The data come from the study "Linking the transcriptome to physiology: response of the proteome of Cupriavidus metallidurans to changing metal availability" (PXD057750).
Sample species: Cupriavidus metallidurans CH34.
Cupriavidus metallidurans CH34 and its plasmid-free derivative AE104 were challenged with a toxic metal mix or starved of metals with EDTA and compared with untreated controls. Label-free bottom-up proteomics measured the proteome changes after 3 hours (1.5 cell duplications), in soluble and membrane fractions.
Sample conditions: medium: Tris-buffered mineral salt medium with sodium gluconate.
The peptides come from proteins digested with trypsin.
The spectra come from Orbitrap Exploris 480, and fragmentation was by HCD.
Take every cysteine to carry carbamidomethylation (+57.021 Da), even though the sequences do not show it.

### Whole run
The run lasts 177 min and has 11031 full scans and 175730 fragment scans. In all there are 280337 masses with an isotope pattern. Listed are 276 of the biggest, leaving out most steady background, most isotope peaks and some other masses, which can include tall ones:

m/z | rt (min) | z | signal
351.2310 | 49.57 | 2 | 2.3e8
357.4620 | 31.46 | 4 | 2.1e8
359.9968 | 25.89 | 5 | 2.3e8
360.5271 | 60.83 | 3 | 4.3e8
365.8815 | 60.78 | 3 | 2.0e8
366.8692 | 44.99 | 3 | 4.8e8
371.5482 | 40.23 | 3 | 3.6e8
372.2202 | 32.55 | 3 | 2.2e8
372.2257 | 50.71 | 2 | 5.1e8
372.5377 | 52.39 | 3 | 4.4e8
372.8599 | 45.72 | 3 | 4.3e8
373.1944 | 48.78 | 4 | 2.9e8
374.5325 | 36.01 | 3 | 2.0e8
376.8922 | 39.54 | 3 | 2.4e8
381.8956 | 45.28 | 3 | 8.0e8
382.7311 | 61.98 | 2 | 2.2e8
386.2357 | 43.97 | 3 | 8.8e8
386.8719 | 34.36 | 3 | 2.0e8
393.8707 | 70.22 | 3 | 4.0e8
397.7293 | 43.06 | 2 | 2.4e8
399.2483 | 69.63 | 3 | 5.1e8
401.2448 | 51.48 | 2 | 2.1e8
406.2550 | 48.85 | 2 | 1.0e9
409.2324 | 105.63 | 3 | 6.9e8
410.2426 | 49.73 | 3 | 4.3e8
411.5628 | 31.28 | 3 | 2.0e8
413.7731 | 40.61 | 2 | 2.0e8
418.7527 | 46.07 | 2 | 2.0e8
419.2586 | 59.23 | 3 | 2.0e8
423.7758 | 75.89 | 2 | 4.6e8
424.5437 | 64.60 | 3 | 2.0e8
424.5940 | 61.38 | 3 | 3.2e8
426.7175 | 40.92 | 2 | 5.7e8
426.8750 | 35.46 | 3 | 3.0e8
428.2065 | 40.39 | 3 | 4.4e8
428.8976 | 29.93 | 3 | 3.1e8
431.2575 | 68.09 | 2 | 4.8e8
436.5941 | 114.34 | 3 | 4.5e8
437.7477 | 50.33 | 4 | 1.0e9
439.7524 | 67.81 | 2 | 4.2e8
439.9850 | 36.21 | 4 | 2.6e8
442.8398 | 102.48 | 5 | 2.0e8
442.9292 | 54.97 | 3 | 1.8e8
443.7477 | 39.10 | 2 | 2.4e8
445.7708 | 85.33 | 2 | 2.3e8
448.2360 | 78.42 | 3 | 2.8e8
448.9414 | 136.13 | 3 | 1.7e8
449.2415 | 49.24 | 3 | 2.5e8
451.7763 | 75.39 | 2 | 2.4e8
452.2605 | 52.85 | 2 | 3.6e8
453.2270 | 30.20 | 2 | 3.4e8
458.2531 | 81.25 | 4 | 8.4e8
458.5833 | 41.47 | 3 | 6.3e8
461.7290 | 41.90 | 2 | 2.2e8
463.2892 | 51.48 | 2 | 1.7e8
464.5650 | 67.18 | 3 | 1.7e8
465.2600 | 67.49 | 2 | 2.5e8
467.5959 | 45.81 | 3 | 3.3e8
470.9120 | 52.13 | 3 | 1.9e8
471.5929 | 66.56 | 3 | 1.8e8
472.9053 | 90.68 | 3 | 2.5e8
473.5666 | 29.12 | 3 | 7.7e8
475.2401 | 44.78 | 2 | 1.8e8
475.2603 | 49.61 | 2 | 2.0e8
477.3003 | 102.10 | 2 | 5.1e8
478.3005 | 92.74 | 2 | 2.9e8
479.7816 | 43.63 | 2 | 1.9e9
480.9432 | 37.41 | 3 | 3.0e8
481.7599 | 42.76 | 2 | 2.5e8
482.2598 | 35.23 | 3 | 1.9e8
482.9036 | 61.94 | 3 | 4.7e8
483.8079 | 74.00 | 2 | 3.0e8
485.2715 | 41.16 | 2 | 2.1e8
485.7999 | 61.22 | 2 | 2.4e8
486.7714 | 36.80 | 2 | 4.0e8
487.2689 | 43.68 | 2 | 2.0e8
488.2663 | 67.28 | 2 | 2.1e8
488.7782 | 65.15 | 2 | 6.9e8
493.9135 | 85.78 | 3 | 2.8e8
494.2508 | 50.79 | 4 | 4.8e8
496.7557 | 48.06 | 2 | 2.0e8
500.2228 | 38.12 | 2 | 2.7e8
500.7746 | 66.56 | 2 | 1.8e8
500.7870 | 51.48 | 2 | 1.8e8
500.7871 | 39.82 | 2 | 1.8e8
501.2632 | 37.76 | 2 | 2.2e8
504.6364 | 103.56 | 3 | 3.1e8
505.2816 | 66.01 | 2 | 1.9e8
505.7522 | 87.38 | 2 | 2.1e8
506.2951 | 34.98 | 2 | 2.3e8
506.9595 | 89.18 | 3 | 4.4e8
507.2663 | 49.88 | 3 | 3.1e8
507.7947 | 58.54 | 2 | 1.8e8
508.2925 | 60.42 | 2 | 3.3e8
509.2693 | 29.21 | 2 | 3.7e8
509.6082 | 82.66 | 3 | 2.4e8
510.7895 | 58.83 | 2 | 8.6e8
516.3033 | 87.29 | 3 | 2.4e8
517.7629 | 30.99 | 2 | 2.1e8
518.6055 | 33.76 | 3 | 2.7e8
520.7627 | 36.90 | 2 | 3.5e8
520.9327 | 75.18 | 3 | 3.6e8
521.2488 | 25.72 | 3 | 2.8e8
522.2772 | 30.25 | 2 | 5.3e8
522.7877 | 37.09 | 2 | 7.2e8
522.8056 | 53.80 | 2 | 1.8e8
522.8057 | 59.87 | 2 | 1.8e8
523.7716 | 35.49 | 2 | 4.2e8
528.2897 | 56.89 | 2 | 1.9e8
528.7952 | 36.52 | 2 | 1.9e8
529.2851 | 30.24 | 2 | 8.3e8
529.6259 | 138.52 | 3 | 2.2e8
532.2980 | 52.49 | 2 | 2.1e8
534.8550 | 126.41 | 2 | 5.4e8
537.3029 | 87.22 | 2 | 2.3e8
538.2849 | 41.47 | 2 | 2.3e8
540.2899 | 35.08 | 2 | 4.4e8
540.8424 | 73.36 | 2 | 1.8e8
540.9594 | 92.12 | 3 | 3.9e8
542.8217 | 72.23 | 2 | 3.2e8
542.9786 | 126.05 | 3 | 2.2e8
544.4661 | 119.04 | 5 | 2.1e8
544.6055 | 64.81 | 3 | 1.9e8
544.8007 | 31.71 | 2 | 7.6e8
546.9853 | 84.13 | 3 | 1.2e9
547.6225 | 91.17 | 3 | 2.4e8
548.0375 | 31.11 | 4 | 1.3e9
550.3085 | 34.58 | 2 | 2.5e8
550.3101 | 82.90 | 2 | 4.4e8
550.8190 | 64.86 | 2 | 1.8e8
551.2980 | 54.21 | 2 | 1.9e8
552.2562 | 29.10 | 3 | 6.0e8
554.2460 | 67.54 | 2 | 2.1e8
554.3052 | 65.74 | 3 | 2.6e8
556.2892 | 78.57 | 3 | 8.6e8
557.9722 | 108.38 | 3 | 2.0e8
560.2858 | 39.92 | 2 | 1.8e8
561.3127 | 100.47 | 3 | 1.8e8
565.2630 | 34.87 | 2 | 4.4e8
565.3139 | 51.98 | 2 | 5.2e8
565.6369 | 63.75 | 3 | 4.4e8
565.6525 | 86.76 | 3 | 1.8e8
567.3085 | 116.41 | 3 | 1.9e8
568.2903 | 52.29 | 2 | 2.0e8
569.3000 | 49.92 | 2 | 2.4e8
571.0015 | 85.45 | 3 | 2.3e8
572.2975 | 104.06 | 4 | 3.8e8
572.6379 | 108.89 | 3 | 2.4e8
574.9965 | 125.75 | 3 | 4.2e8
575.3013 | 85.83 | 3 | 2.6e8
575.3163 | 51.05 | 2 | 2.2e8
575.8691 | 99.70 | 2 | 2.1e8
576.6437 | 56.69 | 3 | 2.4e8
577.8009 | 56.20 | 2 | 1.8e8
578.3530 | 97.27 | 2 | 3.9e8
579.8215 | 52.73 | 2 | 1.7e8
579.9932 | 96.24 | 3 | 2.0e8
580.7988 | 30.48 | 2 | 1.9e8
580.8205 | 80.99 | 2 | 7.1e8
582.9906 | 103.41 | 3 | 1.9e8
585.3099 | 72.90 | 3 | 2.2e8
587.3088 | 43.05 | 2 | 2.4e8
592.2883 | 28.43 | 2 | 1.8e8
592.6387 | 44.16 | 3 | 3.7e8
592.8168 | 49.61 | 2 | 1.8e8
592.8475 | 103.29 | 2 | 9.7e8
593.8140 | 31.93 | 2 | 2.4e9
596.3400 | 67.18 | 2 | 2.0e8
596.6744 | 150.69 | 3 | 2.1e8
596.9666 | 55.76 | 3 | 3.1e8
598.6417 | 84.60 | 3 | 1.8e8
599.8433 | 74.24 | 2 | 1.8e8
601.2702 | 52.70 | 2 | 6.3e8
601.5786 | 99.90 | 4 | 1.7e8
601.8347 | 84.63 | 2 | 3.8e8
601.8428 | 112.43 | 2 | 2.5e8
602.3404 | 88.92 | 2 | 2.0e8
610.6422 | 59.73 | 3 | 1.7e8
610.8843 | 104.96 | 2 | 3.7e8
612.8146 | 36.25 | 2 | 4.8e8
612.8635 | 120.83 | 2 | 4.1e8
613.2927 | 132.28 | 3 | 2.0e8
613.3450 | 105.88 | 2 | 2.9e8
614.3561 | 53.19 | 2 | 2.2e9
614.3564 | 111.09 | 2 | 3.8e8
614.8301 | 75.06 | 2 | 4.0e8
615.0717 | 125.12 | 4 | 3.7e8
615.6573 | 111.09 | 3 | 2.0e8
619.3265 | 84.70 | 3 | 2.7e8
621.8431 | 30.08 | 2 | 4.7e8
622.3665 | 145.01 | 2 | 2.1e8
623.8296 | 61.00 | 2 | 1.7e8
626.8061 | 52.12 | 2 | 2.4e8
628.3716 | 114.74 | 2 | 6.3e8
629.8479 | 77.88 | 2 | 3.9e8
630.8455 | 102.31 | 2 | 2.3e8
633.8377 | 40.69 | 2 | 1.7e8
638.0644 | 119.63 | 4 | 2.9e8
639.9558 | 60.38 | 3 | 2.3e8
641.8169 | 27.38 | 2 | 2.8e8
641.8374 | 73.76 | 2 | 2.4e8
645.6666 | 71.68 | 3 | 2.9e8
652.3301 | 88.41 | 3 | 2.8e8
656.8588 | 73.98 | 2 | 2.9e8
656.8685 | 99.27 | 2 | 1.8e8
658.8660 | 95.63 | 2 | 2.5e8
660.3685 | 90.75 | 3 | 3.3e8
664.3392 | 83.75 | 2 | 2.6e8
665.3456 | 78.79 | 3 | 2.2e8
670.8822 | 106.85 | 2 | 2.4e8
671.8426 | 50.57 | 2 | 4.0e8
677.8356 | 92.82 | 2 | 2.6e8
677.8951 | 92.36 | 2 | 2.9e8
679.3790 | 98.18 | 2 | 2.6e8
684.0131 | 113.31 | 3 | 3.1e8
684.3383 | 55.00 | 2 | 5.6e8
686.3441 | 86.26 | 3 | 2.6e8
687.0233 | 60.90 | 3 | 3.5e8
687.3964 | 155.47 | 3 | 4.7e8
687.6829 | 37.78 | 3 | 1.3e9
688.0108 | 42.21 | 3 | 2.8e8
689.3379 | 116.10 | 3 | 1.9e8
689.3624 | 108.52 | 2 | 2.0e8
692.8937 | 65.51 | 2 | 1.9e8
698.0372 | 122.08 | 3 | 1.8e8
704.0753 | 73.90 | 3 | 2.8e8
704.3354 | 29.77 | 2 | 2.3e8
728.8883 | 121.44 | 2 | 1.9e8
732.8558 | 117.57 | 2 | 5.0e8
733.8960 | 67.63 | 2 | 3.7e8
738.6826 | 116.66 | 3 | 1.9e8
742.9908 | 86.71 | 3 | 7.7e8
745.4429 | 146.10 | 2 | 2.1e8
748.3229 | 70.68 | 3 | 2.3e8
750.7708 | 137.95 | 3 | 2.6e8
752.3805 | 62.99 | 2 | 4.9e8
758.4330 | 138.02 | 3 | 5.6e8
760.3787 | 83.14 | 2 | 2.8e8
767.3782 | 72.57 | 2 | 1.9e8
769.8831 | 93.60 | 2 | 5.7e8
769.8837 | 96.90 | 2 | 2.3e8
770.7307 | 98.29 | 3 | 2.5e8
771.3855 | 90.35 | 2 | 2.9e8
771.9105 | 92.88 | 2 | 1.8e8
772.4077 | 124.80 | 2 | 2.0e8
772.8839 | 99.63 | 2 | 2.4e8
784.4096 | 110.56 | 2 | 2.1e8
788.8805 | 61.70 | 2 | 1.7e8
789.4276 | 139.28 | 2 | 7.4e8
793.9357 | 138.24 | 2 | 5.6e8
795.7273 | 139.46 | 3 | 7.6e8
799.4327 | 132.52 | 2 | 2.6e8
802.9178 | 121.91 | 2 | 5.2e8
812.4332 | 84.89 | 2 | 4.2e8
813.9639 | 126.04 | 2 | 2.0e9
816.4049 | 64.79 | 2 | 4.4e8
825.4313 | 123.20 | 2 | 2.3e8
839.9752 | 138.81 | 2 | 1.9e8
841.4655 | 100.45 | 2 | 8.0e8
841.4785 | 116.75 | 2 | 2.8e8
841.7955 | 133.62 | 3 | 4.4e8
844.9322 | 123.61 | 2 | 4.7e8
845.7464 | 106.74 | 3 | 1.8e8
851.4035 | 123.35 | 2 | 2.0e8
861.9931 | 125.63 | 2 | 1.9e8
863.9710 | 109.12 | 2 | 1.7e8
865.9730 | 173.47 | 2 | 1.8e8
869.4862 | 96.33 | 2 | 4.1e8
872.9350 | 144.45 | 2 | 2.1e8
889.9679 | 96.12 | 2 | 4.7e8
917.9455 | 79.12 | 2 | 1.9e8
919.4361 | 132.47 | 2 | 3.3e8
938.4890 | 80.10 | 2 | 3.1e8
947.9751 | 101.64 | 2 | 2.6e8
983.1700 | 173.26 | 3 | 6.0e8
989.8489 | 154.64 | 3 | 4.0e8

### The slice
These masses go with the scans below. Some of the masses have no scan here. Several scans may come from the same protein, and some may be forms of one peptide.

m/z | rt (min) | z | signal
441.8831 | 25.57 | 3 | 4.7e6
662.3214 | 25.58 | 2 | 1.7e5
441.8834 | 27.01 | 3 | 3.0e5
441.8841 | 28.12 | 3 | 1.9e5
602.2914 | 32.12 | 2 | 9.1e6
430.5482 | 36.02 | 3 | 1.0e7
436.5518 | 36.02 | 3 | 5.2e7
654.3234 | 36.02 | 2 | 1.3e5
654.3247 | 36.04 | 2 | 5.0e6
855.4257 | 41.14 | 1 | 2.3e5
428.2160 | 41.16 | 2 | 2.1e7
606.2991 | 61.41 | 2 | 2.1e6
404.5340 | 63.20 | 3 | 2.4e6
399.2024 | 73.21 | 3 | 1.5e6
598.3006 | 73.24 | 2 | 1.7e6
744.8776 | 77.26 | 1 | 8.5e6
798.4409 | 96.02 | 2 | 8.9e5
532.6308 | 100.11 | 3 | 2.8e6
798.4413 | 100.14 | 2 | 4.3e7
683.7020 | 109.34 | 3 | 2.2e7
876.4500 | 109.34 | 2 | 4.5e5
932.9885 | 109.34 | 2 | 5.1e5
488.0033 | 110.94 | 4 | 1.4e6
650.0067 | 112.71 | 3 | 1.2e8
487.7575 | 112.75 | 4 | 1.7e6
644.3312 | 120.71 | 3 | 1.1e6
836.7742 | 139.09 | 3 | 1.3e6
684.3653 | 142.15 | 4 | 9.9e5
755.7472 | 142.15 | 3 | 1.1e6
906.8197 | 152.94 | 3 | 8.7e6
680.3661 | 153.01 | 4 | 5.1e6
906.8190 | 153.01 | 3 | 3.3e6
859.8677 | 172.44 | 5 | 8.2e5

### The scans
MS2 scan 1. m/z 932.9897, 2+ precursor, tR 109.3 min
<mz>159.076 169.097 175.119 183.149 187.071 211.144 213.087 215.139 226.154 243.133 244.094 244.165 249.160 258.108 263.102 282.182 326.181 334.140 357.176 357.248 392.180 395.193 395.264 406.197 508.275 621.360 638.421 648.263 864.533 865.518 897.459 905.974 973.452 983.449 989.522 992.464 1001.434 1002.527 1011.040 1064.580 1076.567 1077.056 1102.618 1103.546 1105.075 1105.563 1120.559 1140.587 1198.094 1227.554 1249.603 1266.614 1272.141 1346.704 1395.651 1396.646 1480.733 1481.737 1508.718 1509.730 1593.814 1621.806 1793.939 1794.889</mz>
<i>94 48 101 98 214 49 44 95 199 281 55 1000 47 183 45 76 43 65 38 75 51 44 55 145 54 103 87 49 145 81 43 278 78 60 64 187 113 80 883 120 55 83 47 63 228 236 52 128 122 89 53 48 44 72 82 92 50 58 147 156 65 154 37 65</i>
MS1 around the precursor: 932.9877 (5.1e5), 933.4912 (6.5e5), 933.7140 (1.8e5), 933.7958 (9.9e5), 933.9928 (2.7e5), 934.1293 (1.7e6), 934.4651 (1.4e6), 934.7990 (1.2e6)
Annotation: 215.139: a2, 226.154: y2-H2O, 243.133: b2, 244.165: y2, 282.182: PAL internal, 357.248: y3, 392.180: YLD internal, 395.193: PEPA internal, 395.264: PALL internal, 406.197: b3, 508.275: PEPAL internal, 621.360: PEPALL internal, 638.421: y6, 983.449: b8-H2O, 1102.618: y10, 1227.554: b10, 1346.704: y12, 1395.651: b12, 1396.646: b12 isotope, 1480.733: a13, 1481.737: a13 isotope, 1508.718: b13, 1509.730: b13 isotope, 1593.814: a14, 1621.806: b14
Putative peptide: IEYLDETHPEPALLPK
Estimated confidence: 0.99
Source protein: Maleylacetoacetate isomerase (maiA, Q1LRR0)

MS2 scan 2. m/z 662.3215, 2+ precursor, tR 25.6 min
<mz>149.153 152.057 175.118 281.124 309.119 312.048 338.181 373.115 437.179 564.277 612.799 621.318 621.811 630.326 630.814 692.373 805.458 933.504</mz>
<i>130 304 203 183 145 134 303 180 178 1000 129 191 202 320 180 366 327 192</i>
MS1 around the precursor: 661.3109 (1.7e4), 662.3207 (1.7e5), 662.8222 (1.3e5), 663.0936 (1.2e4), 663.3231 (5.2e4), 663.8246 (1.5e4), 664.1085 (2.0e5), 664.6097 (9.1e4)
Annotation: 175.118: y1, 338.181: y2, 373.115: b4-H2O, 564.277: y4, 630.326: p-CH4SO++, 692.373: y5, 805.458: y6, 933.504: y7
Putative peptide: EGGM[+15.9949]QLKPEYR
Estimated confidence: 0.99
Source protein: Maleylacetoacetate isomerase (maiA, Q1LRR0)

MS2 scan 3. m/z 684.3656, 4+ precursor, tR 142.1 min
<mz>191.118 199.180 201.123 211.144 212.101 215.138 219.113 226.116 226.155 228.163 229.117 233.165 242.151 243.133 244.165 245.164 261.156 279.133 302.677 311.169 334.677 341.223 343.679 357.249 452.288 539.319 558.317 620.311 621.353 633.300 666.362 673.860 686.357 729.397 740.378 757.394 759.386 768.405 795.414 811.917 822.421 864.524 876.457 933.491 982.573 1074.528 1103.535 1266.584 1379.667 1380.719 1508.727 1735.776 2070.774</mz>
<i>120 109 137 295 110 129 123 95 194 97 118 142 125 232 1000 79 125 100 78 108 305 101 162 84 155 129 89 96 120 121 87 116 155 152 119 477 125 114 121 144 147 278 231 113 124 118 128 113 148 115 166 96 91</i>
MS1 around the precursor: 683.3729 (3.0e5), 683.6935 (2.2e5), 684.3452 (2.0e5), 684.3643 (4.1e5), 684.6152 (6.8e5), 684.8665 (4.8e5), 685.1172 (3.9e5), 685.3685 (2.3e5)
Annotation: 211.144: b2, 226.155: y2-H2O, 244.165: y2, 357.249: y3, 452.288: b4, 539.319: b5, 673.860: y12++, 686.357: b6, 729.397: a7, 740.378: b7-NH3, 757.394: b7, 811.917: y14++, 864.524: y8, 876.457: y15++
Putative peptide: PLIQSM[+15.9949]AIIEYLDETHPEPALLPK
Estimated confidence: 0.90
Source protein: Maleylacetoacetate isomerase (maiA, Q1LRR0)

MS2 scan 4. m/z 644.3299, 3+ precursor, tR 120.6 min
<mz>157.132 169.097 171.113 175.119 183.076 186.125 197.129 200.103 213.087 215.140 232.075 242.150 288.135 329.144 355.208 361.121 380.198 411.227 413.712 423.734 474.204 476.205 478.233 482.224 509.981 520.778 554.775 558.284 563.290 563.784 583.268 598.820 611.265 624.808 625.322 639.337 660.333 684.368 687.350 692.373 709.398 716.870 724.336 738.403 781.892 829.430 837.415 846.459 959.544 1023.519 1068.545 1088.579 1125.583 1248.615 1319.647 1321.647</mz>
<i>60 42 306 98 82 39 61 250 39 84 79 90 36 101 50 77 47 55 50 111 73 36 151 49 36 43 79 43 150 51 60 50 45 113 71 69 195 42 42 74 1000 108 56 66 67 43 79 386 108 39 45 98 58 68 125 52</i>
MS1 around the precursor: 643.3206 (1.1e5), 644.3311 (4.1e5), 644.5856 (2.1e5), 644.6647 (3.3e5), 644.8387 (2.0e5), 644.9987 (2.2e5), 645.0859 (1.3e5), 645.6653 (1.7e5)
Annotation: 171.113: b2, 175.119: y1, 200.103: AQ internal, 232.075: AC internal, 242.150: b3, 329.144: AQE internal, 355.208: y6++, 361.121: ACE internal, 423.734: y7++, 474.204: EIAC internal, 482.224: b5-NH3, 624.808: y10++, 625.322: y16+++, 660.333: b12++, 692.373: y6-NH3, 709.398: y6, 716.870: b13++, 829.430: y7-NH3, 846.459: y7, 959.544: y8, 1088.579: y9, 1248.615: y10, 1319.647: b12
Putative peptide: GLAQEIACEIHPLN[-17.0265]NLR
Estimated confidence: 0.35
Runners-up: GLAQEIACEIHPLNN[-17.0265]LR [0.35]; another sequence or form [0.30]
These differ only in where the modification sits.
Source protein: Maleylacetoacetate isomerase (maiA, Q1LRR0), if the peptide is right

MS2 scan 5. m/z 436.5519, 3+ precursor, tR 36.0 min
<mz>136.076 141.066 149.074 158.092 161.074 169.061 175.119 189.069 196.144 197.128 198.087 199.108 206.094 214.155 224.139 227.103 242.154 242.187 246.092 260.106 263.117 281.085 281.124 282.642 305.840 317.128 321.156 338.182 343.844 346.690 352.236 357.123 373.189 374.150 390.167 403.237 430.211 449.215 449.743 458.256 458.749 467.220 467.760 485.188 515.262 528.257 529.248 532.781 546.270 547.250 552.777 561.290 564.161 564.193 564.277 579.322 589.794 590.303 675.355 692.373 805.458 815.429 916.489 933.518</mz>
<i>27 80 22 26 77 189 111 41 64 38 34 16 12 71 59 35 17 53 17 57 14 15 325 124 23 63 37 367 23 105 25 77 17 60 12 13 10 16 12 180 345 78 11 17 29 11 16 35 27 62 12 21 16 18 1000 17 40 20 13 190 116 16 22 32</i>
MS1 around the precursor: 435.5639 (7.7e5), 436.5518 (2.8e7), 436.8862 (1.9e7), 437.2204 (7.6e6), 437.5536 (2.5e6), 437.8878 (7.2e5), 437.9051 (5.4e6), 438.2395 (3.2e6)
Against scan 2, this peptide measures about 15.99 Da lighter. The peaks in common include that scan's y1, y2, y4, y5, y6 and y7.
Annotation: 136.076: Y immonium, 158.092: y1-NH3, 161.074: GM-CO internal, 169.061: b2-H2O, 175.119: y1, 189.069: GM internal, 199.108: PE-CO internal, 227.103: PE internal, 242.187: LK internal, 246.092: GGM internal, 260.106: MQ internal, 282.642: y4++, 317.128: GMQ internal, 321.156: y2-NH3, 338.182: y2, 346.690: y5++, 357.123: b4-H2O, 373.189: MQL internal, 374.150: GGMQ internal, 390.167: PEY internal, 403.237: y6++, 430.211: GMQL internal, 449.215: y3-H2O, 458.256: y7-H2O++, 458.749: y7-NH3++, 467.220: y3, 532.781: y8++, 546.270: y4-H2O, 547.250: y4-NH3, 552.777: y9-NH3++, 561.290: y9++, 564.277: y4, 692.373: y5, 805.458: y6, 916.489: y7-NH3, 933.518: y7
Putative peptide: EGGMQLKPEYR
Estimated confidence: 0.99
Source protein: Maleylacetoacetate isomerase (maiA, Q1LRR0)

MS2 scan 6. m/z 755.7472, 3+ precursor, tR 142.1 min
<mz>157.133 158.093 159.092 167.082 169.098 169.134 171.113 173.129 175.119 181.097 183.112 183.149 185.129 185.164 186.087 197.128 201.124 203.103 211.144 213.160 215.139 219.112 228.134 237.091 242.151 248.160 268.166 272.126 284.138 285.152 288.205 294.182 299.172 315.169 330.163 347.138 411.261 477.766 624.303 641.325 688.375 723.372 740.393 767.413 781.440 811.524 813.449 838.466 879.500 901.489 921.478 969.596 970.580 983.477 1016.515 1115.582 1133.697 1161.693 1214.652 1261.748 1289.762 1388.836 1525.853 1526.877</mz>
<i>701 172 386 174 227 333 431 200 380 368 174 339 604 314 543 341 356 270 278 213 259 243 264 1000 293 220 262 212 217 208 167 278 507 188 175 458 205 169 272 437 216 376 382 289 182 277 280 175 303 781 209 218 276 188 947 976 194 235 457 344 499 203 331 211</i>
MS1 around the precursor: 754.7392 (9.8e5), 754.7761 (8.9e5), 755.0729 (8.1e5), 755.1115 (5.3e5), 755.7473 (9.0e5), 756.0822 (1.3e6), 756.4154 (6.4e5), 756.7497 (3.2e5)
Annotation: 157.133: a2, 158.093: NA-CO internal, 169.134: VP-CO internal, 183.149: PL-CO internal, 185.129: b2, 185.164: LV-CO internal, 186.087: NA internal, 197.128: VP internal, 211.144: PL internal, 213.160: LV internal, 215.139: TL internal, 228.134: LN internal, 237.091: y2, 242.151: IQ internal, 272.126: DGV internal, 299.172: b3, 347.138: y3-H2O, 411.261: VPTL internal, 624.303: b7-NH3, 641.325: b7, 688.375: y6, 723.372: b8-NH3, 740.393: b8, 901.489: y8, 921.478: b10-NH3, 1016.515: y9, 1115.582: y10, 1214.652: y11, 1525.853: y14
Putative peptide: ALNADGVVPTLVVDGRPLIQSM
Estimated confidence: 0.90
Source protein: Maleylacetoacetate isomerase (maiA, Q1LRR0)

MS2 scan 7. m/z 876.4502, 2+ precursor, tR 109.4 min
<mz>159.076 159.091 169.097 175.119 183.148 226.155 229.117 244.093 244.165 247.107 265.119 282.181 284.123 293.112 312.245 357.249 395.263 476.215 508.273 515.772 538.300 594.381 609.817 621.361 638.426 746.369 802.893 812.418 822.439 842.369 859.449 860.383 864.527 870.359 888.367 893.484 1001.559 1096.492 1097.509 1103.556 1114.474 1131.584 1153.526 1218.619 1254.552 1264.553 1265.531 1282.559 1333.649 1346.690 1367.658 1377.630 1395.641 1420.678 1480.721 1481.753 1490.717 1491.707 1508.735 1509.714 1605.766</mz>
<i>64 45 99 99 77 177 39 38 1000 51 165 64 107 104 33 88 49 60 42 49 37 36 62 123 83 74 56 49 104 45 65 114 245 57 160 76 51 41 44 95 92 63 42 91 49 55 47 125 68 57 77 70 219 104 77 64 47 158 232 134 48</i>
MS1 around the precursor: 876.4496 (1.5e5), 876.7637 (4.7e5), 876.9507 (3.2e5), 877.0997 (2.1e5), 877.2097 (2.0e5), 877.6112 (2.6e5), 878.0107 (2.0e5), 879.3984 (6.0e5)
Relative to scan 1, this peptide measures about 113.08 Da lighter. The two peak together, so the shorter may have broken off the longer in the ion source. Recurring here: scan 1's y2, y3, y6 and y12. Moved by the same mass: scan 1's b3 to 293.112 (b2 here), b10 to 1114.474 (b9 here), b12 to 1282.559 (b11 here), b13 to 1395.641 (b12 here), b14 to 1508.735 (b13 here).
Annotation: 169.097: PA internal, 226.155: y2-H2O, 229.117: LD internal, 244.165: y2, 265.119: a2, 282.181: PAL internal, 293.112: b2, 357.249: y3, 395.263: PALL internal, 508.273: PEPAL internal, 621.361: PEPALL internal, 638.426: y6, 860.383: a7, 864.527: y8, 870.359: b7-H2O, 888.367: b7, 1001.559: y9, 1114.474: b9, 1264.553: b11-H2O, 1282.559: b11, 1346.690: y12, 1377.630: b12-H2O, 1395.641: b12, 1480.721: a13, 1490.717: b13-H2O, 1508.735: b13, 1605.766: b14
Putative peptide: EYLDETHPEPALLPK
Estimated confidence: 0.99
Source protein: Maleylacetoacetate isomerase (maiA, Q1LRR0)

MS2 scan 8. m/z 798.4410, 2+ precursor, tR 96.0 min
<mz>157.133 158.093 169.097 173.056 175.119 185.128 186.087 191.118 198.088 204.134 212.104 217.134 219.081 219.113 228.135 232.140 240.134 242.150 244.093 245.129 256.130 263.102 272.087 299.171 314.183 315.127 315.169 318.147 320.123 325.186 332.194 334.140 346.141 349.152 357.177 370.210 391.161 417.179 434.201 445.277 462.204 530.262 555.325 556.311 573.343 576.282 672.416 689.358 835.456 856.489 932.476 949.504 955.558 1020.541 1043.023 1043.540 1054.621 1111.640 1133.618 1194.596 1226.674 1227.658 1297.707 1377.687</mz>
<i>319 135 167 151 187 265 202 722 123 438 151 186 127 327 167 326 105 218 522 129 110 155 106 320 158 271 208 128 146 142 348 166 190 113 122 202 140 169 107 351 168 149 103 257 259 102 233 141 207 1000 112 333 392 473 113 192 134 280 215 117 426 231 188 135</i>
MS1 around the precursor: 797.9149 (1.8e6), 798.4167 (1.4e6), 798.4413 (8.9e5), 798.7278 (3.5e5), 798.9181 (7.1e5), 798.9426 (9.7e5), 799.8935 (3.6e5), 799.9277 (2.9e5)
Relative to scan 6, this peptide measures about 669.35 Da lighter. Recurring here: scan 6's b2 and b3. Shifted by that mass: scan 6's y8 to 232.140 (y2 here), y14 to 856.489 (y8 here).
Annotation: 157.133: a2, 158.093: y1-NH3, 175.119: y1, 185.128: b2, 232.140: y2, 244.093: ADG internal, 299.171: b3, 370.210: b4, 856.489: y8, 955.558: y9, 1054.621: y10, 1111.640: y11, 1133.618: b12-NH3, 1226.674: y12, 1297.707: y13
Putative peptide: ALNADGVVPTLVVDGR
Estimated confidence: 0.99
Source protein: Maleylacetoacetate isomerase (maiA, Q1LRR0)

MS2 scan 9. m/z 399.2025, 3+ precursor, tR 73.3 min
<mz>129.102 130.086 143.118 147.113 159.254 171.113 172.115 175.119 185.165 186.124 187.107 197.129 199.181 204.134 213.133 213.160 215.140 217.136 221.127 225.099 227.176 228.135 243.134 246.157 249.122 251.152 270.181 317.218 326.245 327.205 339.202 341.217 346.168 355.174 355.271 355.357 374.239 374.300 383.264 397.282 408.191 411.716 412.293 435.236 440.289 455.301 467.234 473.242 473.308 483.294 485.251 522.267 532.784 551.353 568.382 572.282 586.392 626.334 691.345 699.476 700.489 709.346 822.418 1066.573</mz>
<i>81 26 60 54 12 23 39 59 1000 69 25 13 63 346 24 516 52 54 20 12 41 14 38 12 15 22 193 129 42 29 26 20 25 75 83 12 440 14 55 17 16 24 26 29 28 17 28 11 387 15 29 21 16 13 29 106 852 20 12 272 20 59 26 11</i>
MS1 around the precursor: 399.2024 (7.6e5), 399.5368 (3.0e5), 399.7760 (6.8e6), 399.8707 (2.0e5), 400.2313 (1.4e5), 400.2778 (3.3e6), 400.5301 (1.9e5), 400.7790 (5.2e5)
Annotation: 175.119: y1, 217.136: a2, 346.168: y5-H2O++, 355.174: y5++, 411.716: y6++, 467.234: y7-H2O++, 485.251: y3, 532.784: y8++, 572.282: y4, 709.346: y5, 822.418: y6
Putative peptide: MLELHSYFR
Estimated confidence: 0.90
Source protein: Maleylacetoacetate isomerase (maiA, Q1LRR0)
Likely co-fragmented peptide: VLLVGLGK/2 at m/z 399.78, with 147.113: y1, 204.134: y2, 213.160: b2, 317.218: y3, 326.245: b3, 374.239: y4, 473.308: y5, 586.392: y6, 699.476: y7

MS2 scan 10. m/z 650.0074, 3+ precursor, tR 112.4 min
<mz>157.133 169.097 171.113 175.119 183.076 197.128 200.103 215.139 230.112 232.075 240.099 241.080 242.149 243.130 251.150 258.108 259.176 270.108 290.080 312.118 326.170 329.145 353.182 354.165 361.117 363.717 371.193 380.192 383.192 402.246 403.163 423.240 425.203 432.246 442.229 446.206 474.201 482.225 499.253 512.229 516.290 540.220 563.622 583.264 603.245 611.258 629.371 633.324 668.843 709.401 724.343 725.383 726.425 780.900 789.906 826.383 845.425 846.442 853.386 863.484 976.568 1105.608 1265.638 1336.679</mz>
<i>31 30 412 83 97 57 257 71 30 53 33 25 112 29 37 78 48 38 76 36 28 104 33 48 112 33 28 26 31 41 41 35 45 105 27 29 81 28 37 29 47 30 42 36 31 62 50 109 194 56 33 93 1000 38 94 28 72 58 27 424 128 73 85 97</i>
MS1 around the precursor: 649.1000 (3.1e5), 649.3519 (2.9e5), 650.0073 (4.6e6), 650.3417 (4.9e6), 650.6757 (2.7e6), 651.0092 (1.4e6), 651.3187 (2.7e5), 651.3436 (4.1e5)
Annotation: 171.113: b2, 175.119: y1, 200.103: AQ internal, 230.112: QE-CO internal, 232.075: AC internal, 240.099: QE-H2O internal, 242.149: b3, 251.150: IH internal, 258.108: QE internal, 290.080: CE internal, 329.145: AQE internal, 353.182: b4-NH3, 361.117: ACE internal, 363.717: y6++, 371.193: QEI internal, 380.192: EIH internal, 402.246: y3, 403.163: CEI internal, 432.246: y7++, 442.229: LAQE internal, 474.201: EIAC internal, 482.225: b5-NH3, 499.253: b5, 516.290: y4, 540.220: CEIH internal, 629.371: y5, 633.324: y10++, 668.843: y11++, 709.401: y6-NH3, 725.383: y12++, 726.425: y6, 780.900: y13-H2O++, 789.906: y13++, 826.383: b8-NH3, 845.425: y14-NH3++, 863.484: y7, 976.568: y8, 1105.608: y9, 1265.638: y10, 1336.679: y11
Putative peptide: GLAQEIACEIHPLNNLR
Estimated confidence: 0.99
Source protein: Maleylacetoacetate isomerase (maiA, Q1LRR0)

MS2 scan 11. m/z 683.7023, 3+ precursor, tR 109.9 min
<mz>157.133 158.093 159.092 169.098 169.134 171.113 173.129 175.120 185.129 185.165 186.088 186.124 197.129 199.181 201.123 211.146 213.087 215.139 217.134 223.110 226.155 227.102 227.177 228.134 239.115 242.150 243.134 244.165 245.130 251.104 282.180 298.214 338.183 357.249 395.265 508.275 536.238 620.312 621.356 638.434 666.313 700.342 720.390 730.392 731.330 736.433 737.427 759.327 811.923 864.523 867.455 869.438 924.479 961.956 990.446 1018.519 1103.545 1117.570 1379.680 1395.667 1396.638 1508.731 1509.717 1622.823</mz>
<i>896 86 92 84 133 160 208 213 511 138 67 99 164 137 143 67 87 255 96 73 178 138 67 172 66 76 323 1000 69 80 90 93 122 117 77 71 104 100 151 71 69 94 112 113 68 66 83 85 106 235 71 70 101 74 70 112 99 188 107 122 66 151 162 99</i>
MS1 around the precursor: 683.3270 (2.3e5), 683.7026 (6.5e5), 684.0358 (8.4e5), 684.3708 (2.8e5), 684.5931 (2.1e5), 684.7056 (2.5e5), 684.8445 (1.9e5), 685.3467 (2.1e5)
Against scan 1, the neutral mass is about 184.12 Da heavier. The two peak together, so the shorter may have broken off the longer in the ion source. Recurring here: scan 1's y2, y3 and y6.
Annotation: 157.133: a2, 185.129: b2, 226.155: y2-H2O, 244.165: y2, 282.180: PAL internal, 298.214: b3, 357.249: y3, 395.265: PALL internal, 508.275: PEPAL internal, 638.434: y6, 730.392: y13++, 811.923: y14++, 864.523: y8, 867.455: y15-H2O++, 924.479: y16-NH3++, 1508.731: b13, 1622.823: y14
Putative peptide: AIIEYLDETHPEPALLPK
Estimated confidence: 0.99
Source protein: Maleylacetoacetate isomerase (maiA, Q1LRR0)

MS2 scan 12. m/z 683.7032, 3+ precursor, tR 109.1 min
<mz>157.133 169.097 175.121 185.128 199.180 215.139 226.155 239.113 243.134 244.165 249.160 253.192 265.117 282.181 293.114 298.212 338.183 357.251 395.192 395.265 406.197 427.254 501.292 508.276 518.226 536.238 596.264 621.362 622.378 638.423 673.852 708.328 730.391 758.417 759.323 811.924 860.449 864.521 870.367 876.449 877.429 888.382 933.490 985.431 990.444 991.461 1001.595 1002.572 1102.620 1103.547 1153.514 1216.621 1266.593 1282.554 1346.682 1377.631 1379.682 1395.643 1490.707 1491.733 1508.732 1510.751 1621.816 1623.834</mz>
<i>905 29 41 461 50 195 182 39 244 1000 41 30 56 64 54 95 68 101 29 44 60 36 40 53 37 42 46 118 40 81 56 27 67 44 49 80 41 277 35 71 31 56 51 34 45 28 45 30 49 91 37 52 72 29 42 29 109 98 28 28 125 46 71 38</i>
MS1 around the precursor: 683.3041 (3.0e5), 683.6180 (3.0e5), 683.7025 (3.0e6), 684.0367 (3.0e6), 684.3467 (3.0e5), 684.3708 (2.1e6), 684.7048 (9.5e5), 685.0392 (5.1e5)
The same precursor as scan 11. Recurring here: scan 11's b3, b13, y2, y3, y6, y8, y13++ and y14++.
Annotation: 157.133: a2, 169.097: PA internal, 185.128: b2, 215.139: IE-CO internal, 226.155: y2-H2O, 239.113: TH internal, 243.134: IE internal, 244.165: y2, 265.117: EY-CO internal, 282.181: PAL internal, 293.114: EY internal, 298.212: b3, 357.251: y3, 395.192: PEPA internal, 395.265: PALL internal, 406.197: IEY internal, 427.254: b4, 501.292: y9++, 508.276: PEPAL internal, 621.362: PEPALL internal, 638.423: y6, 673.852: y12++, 730.391: y13++, 811.924: y14++, 864.521: y8, 876.449: y15++, 1102.620: y10, 1346.682: y12, 1490.707: b13-H2O, 1508.732: b13
Putative peptide: AIIEYLDETHPEPALLPK
Estimated confidence: 0.99
Source protein: Maleylacetoacetate isomerase (maiA, Q1LRR0)

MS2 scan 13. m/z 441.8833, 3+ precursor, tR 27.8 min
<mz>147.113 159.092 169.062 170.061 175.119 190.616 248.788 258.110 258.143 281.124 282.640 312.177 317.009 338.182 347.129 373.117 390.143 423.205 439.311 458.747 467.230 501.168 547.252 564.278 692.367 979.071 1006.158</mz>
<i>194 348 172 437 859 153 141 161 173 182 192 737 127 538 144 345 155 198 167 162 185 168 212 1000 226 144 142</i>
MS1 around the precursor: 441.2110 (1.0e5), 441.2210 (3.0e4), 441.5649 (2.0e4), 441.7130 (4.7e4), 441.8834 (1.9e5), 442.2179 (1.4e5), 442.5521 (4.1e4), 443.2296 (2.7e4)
Same neutral mass as scan 2, in a different charge state, but 2 min later. Shared peaks include scan 2's y1, y2, y4 and y5.
Annotation: 169.062: b2-H2O, 175.119: y1, 282.640: y4++, 338.182: y2, 373.117: b4-H2O, 390.143: GGM[+15.9949]Q internal, 458.747: y7-NH3++, 467.230: y3, 501.168: b5-H2O, 547.252: y4-NH3, 564.278: y4, 692.367: y5
Putative peptide: EGGM[+15.9949]QLKPEYR
Estimated confidence: 0.99
Source protein: Maleylacetoacetate isomerase (maiA, Q1LRR0)

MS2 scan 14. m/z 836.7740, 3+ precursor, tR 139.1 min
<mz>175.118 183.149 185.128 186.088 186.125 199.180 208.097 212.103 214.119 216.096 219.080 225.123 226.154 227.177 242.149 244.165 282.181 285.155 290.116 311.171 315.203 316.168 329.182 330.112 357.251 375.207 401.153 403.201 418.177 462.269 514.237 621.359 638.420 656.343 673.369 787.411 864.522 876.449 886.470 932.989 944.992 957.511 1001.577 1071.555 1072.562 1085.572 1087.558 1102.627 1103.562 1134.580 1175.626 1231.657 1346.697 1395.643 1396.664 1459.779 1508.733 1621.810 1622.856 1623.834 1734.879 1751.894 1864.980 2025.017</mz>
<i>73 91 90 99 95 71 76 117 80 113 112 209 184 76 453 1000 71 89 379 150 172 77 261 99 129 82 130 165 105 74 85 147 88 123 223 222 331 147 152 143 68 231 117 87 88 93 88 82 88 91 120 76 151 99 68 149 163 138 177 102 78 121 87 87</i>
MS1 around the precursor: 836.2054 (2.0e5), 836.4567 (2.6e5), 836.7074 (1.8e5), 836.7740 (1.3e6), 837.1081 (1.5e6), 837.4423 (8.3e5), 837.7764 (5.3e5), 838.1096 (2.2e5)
Against scan 12, the neutral mass is about 459.21 Da heavier. Shared peaks include scan 12's y2, y3, y6, y8, y10, y12 and y15++. Shifted by that mass: scan 12's b4 to 886.470 (b8 here).
Annotation: 185.128: AI internal, 199.180: II-CO internal, 216.096: QS internal, 219.080: SM internal, 225.123: b2-NH3, 226.154: y2-H2O, 227.177: II internal, 242.149: b2, 244.165: y2, 282.181: PAL internal, 290.116: SMA internal, 311.171: b3-H2O, 316.168: MAI internal, 329.182: b3, 357.251: y3, 403.201: SMAI internal, 418.177: QSMA internal, 514.237: b5-NH3, 621.359: PEPALL internal, 638.420: y6, 864.522: y8, 876.449: y15++, 886.470: b8, 932.989: y16++, 1001.577: y9, 1102.627: y10, 1231.657: y11, 1346.697: y12, 1459.779: y13, 1622.856: y14, 1734.879: y15-NH3, 1751.894: y15, 1864.980: y16
Putative peptide: IQSMAIIEYLDETHPEPALLPK
Estimated confidence: 0.99
Source protein: Maleylacetoacetate isomerase (maiA, Q1LRR0)

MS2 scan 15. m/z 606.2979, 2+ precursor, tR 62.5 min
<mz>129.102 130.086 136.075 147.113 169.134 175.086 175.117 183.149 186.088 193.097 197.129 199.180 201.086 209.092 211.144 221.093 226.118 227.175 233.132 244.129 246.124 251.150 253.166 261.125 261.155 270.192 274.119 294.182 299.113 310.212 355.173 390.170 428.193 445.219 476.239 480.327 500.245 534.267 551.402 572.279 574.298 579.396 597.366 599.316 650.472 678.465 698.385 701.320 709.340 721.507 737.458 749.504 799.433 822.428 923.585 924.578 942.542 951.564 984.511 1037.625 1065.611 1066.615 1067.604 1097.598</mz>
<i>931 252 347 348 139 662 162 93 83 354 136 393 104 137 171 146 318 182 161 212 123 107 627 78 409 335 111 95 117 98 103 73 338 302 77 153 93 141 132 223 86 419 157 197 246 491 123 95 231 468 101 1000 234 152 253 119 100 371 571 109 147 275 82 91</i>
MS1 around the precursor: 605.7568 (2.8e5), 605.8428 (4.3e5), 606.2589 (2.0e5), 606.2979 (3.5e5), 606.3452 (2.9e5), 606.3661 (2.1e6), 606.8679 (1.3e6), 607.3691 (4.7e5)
Against scan 9, the neutral mass is about 16.00 Da heavier. Shared peaks include that scan's y1, y4, y5, y5++ and y6.
Annotation: 136.075: Y immonium, 175.117: y1, 197.129: b2-CH4SO, 233.132: a2, 261.125: b2, 355.173: y5++, 390.170: b3, 476.239: y7++, 572.279: y4, 574.298: p-CH4SO++, 709.340: y5, 822.428: y6
Putative peptide: M[+15.9949]LELHSYFR
Estimated confidence: 0.90
Source protein: Maleylacetoacetate isomerase (maiA, Q1LRR0)

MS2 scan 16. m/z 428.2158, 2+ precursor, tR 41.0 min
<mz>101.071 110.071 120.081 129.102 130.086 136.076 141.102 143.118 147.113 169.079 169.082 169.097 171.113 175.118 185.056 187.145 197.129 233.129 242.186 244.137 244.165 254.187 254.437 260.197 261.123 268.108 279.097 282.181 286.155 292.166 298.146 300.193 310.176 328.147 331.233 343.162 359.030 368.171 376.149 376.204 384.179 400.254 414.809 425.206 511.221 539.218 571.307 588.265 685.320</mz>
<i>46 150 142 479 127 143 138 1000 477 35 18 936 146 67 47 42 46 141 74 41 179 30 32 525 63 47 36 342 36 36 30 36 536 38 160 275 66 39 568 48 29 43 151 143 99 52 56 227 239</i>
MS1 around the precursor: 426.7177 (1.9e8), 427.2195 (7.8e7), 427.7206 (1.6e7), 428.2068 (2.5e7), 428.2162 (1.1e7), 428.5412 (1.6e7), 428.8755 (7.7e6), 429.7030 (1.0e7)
Annotation: 129.102: y1-H2O, 130.086: y1-NH3, 136.076: Y immonium, 143.118: a2, 147.113: y1, 171.113: b2, 292.166: y2-H2O, 310.176: y2, 343.162: y5++, 376.149: PYD internal, 425.206: y3, 588.265: y4, 685.320: y5
Putative peptide: GLPYDYK
Estimated confidence: 0.99
Source protein: Maleylacetoacetate isomerase (maiA, Q1LRR0)

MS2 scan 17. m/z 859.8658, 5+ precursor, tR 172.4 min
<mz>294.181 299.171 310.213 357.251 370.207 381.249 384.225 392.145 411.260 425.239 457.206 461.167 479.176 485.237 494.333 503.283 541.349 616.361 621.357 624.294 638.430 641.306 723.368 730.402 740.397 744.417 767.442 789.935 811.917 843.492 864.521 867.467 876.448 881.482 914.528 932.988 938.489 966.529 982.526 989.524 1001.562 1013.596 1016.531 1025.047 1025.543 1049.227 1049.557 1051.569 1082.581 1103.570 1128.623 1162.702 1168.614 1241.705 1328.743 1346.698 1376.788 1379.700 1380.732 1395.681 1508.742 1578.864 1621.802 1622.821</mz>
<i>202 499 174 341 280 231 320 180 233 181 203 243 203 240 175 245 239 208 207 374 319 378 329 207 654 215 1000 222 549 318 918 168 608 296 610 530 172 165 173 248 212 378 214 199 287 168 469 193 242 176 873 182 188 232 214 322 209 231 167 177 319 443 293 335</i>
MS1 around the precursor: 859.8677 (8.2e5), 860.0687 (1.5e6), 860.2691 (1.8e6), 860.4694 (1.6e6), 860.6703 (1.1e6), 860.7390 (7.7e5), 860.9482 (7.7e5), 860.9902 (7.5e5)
Against scan 14, this peptide measures about 1786.99 Da heavier. Recurring here: that scan's y3, y6, y8, y9, y12, y14, y15++ and y16++.
Annotation: 299.171: b3, 357.251: y3, 370.207: b4, 411.260: VPTL internal, 485.237: b5, 621.357: PEPALL internal, 624.294: b7-NH3, 638.430: y6, 723.368: b8-NH3, 730.402: y13++, 740.397: b8, 811.917: y14++, 864.521: y8, 876.448: y15++, 932.988: y16++, 938.489: b10, 989.524: y17++, 1001.562: y9, 1016.531: y18-NH3++, 1025.047: y18++, 1025.543: y18++ isotope, 1049.227: y28+++, 1049.557: y28+++ isotope, 1051.569: b11, 1328.743: b26-NH3++, 1346.698: y12, 1622.821: y14
Putative peptide: ALNADGVVPTLVVDGRPLIQSMAIIEYLDETHPEPALLPK
Estimated confidence: 0.90
Source protein: Maleylacetoacetate isomerase (maiA, Q1LRR0)
Likely co-fragmented peptide: FDESIDVAVQLGIDAK/2 at m/z 860.45, with 392.145: b3, 479.176: b4, 503.283: y5, 843.492: y8, 914.528: y9, 1013.596: y10, 1128.623: y11, 1241.705: y12

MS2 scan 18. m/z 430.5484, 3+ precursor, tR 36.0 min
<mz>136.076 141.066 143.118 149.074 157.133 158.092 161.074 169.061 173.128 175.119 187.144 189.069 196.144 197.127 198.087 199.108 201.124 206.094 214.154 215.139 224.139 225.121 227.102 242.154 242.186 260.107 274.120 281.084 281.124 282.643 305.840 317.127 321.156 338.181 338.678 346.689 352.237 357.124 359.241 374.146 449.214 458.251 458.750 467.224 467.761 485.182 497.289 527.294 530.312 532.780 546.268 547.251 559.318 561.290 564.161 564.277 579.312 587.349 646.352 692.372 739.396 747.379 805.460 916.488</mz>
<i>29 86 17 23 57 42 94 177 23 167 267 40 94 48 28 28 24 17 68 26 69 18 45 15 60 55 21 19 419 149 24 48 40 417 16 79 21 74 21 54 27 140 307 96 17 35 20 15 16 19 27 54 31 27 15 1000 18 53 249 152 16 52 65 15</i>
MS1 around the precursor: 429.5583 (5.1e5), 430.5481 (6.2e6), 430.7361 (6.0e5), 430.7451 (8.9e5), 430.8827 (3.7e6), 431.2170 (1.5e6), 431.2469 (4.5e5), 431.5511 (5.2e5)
Against scan 5, this peptide measures about 18.01 Da lighter. Shared peaks include scan 5's y3, y4, y4++, y5, y5++, y6, y8++ and y9++.
Annotation: 136.076: Y immonium, 141.066: a2, 158.092: y1-NH3, 161.074: GM-CO internal, 169.061: b2, 175.119: y1, 189.069: GM internal, 198.087: a3, 199.108: PE-CO internal, 227.102: PE internal, 242.186: LK internal, 260.107: MQ internal, 282.643: y4++, 317.127: GMQ internal, 321.156: y2-NH3, 338.181: y2, 346.689: y5++, 357.124: b4, 374.146: GGMQ internal, 449.214: y3-H2O, 458.251: y7-H2O++, 458.750: y7-NH3++, 467.224: y3, 485.182: b5, 532.780: y8++, 546.268: y4-H2O, 547.251: y4-NH3, 561.290: y9++, 564.277: y4, 692.372: y5, 805.460: y6, 916.488: y7-NH3
Putative peptide: [-18.0106]-EGGMQLKPEYR
Estimated confidence: 0.75
Runners-up: another sequence or form [0.25]
Source protein: Maleylacetoacetate isomerase (maiA, Q1LRR0), if the peptide is right

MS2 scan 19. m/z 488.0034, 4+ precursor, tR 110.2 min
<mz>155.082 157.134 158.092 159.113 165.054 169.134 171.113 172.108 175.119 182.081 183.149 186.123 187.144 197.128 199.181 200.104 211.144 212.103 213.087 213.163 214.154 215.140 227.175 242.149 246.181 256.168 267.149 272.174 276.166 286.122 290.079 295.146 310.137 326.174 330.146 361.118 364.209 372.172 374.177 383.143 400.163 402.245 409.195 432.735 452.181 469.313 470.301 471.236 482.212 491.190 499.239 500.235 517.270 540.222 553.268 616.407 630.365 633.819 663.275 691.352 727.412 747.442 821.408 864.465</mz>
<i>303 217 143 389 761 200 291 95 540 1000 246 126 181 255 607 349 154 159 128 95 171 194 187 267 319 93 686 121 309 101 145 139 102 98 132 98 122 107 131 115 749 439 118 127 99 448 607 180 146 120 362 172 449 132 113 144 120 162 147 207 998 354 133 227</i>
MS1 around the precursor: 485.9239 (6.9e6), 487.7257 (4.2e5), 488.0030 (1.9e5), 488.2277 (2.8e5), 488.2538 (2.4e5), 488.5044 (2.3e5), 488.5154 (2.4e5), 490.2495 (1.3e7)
Compared with scan 10, this peptide measures about 0.98 Da heavier. Shared peaks include scan 10's b2, b3, y1 and y3. Moved by the same mass, divided by the ion's charge: scan 10's y4 to 517.270, y5 to 630.365, y6 to 727.412, y6++ to 364.209, y7 to 864.465.
Annotation: 158.092: y1-NH3, 171.113: b2, 175.119: y1, 214.154: a3, 242.149: b3, 361.118: ACE internal, 364.209: y6++, 402.245: y3, 432.735: y7++, 517.270: y4, 540.222: CEIH internal, 630.365: y5, 633.819: y10++, 727.412: y6, 864.465: y7
Putative peptide: GLAQEIACEIHPLN[+0.9840]NLR
Estimated confidence: 0.98
Source protein: Maleylacetoacetate isomerase (maiA, Q1LRR0)

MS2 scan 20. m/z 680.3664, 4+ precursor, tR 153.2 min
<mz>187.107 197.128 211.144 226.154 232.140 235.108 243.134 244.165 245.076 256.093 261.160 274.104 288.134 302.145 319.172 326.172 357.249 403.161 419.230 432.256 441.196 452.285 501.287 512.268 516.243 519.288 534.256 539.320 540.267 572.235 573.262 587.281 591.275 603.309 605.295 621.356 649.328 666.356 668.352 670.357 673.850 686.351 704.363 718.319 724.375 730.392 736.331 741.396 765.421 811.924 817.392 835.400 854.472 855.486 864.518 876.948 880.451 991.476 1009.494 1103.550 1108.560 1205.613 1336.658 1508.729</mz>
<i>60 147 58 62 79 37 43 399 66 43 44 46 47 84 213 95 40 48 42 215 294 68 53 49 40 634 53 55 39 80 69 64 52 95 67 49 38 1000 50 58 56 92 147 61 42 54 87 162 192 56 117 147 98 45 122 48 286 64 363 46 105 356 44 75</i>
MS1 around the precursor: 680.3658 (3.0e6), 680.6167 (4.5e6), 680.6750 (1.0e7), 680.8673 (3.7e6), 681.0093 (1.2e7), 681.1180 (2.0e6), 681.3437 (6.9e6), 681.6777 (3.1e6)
Against scan 3, this peptide measures about 16.00 Da lighter. Shared peaks include scan 3's b2, b4, b5, y2, y3, y8, y12++ and y14++. Moved by the same mass: scan 3's b6 to 670.357, b7 to 741.396.
Annotation: 211.144: b2, 226.154: y2-H2O, 244.165: y2, 357.249: y3, 452.285: b4, 501.287: y9++, 539.320: b5, 670.357: b6, 673.850: y12++, 724.375: b7-NH3, 730.392: y13++, 741.396: b7, 811.924: y14++, 854.472: b8, 864.518: y8
Putative peptide: PLIQSMAIIEYLDETHPEPALLPK
Estimated confidence: 0.99
Source protein: Maleylacetoacetate isomerase (maiA, Q1LRR0)

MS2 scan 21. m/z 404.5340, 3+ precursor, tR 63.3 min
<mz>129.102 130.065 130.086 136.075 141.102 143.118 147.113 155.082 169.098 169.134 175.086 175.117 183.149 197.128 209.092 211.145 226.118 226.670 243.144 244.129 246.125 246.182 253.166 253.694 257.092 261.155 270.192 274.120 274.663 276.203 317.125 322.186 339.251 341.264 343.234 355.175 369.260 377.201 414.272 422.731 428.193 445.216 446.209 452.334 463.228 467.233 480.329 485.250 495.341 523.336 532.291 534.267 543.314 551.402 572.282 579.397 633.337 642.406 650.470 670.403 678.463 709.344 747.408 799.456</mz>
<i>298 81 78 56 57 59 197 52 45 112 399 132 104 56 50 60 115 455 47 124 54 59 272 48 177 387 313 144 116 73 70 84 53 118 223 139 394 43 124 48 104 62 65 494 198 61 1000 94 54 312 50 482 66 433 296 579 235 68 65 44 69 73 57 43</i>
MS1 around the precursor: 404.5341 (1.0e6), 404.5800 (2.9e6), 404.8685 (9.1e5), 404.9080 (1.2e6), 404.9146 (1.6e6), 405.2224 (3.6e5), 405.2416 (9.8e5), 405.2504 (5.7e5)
The same neutral mass as scan 15, in a different charge state. The peaks in common include that scan's y1, y4, y5 and y5++.
Annotation: 136.075: Y immonium, 175.117: y1, 197.128: b2-CH4SO, 322.186: y2, 355.175: y5++, 467.233: y7-H2O++, 485.250: y3, 572.282: y4, 709.344: y5
Putative peptide: M[+15.9949]LELHSYFR
Estimated confidence: 0.90
Source protein: Maleylacetoacetate isomerase (maiA, Q1LRR0)
Likely co-fragmented peptide: RLVPGFEAPVK/3 at m/z 404.91, with 147.113: y1, 246.182: y2, 270.192: b2, 343.234: y3, 369.260: b3, 414.272: y4, 523.336: b5, 543.314: y5, 670.403: b6, 747.408: y7

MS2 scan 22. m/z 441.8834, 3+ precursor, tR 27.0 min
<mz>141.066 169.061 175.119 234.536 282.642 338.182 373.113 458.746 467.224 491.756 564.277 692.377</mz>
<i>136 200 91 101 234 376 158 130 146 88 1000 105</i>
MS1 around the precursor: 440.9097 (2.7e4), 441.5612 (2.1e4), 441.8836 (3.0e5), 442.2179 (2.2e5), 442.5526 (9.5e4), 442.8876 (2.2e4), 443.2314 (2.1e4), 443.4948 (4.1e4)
Same neutral mass as scan 2, at another charge. Shared peaks include that scan's y1, y2, y4 and y5.
Annotation: 169.061: b2-H2O, 175.119: y1, 282.642: y4++, 338.182: y2, 373.113: b4-H2O, 458.746: y7-NH3++, 467.224: y3, 564.277: y4, 692.377: y5
Putative peptide: EGGM[+15.9949]QLKPEYR
Estimated confidence: 0.99
Source protein: Maleylacetoacetate isomerase (maiA, Q1LRR0)

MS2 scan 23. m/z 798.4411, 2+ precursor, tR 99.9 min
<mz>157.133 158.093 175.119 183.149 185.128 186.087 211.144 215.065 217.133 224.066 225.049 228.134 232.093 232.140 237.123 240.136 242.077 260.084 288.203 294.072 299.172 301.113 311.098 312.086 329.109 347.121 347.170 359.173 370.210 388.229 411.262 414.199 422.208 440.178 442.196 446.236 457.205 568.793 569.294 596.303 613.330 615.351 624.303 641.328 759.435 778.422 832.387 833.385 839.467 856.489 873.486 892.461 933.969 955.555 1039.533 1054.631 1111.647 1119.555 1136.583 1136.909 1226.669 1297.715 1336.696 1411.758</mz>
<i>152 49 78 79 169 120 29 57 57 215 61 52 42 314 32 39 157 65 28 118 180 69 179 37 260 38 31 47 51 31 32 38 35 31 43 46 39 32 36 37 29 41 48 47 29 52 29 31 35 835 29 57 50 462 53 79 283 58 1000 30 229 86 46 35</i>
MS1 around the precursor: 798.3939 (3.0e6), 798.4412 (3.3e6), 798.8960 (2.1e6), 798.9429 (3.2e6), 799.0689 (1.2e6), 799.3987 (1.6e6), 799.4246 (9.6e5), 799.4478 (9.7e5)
The same precursor as scan 8, but 4 min later. Recurring here: that scan's y1, y2, y8, y9, y10, y11, y12 and y13.
Annotation: 157.133: a2, 158.093: y1-NH3, 175.119: y1, 185.128: b2, 186.087: NA internal, 228.134: LN internal, 232.140: y2, 299.172: b3, 301.113: NAD internal, 347.170: y3, 370.210: b4, 411.262: VPTL internal, 414.199: LNAD internal, 446.236: y4, 613.330: a7, 624.303: b7-NH3, 641.328: b7, 759.435: y7, 839.467: y8-NH3, 856.489: y8, 955.555: y9, 1054.631: y10, 1111.647: y11, 1226.669: y12, 1297.715: y13, 1411.758: y14
Putative peptide: ALNADGVVPTLVVDGR
Estimated confidence: 0.99
Source protein: Maleylacetoacetate isomerase (maiA, Q1LRR0)

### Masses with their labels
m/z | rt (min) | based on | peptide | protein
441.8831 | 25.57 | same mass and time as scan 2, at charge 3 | EGGM[+15.9949]QLKPEYR | maiA
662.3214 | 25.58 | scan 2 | EGGM[+15.9949]QLKPEYR | maiA
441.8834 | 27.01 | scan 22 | EGGM[+15.9949]QLKPEYR | maiA
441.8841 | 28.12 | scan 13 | EGGM[+15.9949]QLKPEYR | maiA
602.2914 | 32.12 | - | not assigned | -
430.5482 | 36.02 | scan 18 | [-18.0106]-EGGMQLKPEYR (uncertain) | maiA, if the peptide is right
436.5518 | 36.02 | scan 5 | EGGMQLKPEYR | maiA
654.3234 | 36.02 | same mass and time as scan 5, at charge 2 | EGGMQLKPEYR | maiA
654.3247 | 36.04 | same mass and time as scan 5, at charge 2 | EGGMQLKPEYR | maiA
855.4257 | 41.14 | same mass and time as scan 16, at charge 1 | GLPYDYK | maiA
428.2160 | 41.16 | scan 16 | GLPYDYK | maiA
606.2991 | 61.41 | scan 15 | M[+15.9949]LELHSYFR | maiA
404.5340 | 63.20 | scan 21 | M[+15.9949]LELHSYFR | maiA
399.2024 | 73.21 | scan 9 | MLELHSYFR | maiA
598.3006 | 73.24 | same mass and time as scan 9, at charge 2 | MLELHSYFR | maiA
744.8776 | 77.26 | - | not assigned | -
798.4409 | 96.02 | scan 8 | ALNADGVVPTLVVDGR | maiA
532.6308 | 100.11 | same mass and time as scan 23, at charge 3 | ALNADGVVPTLVVDGR | maiA
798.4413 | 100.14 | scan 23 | ALNADGVVPTLVVDGR | maiA
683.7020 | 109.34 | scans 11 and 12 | AIIEYLDETHPEPALLPK | maiA
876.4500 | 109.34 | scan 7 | EYLDETHPEPALLPK | maiA
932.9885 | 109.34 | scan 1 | IEYLDETHPEPALLPK | maiA
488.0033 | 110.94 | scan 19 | GLAQEIACEIHPLN[+0.9840]NLR | maiA
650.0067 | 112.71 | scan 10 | GLAQEIACEIHPLNNLR | maiA
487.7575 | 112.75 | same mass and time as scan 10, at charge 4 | GLAQEIACEIHPLNNLR | maiA
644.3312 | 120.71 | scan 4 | GLAQEIACEIHPLN[-17.0265]NLR (only a guess) | maiA, if the peptide is right
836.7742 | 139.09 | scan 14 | IQSMAIIEYLDETHPEPALLPK | maiA
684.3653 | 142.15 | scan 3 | PLIQSM[+15.9949]AIIEYLDETHPEPALLPK | maiA
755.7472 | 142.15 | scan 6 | ALNADGVVPTLVVDGRPLIQSM | maiA
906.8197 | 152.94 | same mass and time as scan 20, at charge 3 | PLIQSMAIIEYLDETHPEPALLPK | maiA
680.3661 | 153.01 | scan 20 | PLIQSMAIIEYLDETHPEPALLPK | maiA
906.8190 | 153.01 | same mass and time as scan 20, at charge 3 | PLIQSMAIIEYLDETHPEPALLPK | maiA
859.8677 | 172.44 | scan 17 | ALNADGVVPTLVVDGRPLIQSMAIIEYLDETHPEPALLPK | maiA

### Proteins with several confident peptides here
- Scans 1, 2, 3, 5, 6, 7, 8, 9, 10, 11, 12, 13, 14, 15, 16, 17, 19, 20, 21, 22 and 23: 12 peptides of Maleylacetoacetate isomerase (maiA, Q1LRR0). These scans cover residues 1-9, 24-30, 37-87 and 97-113 of its 215 residues. Scans 4 and 18 may belong here too.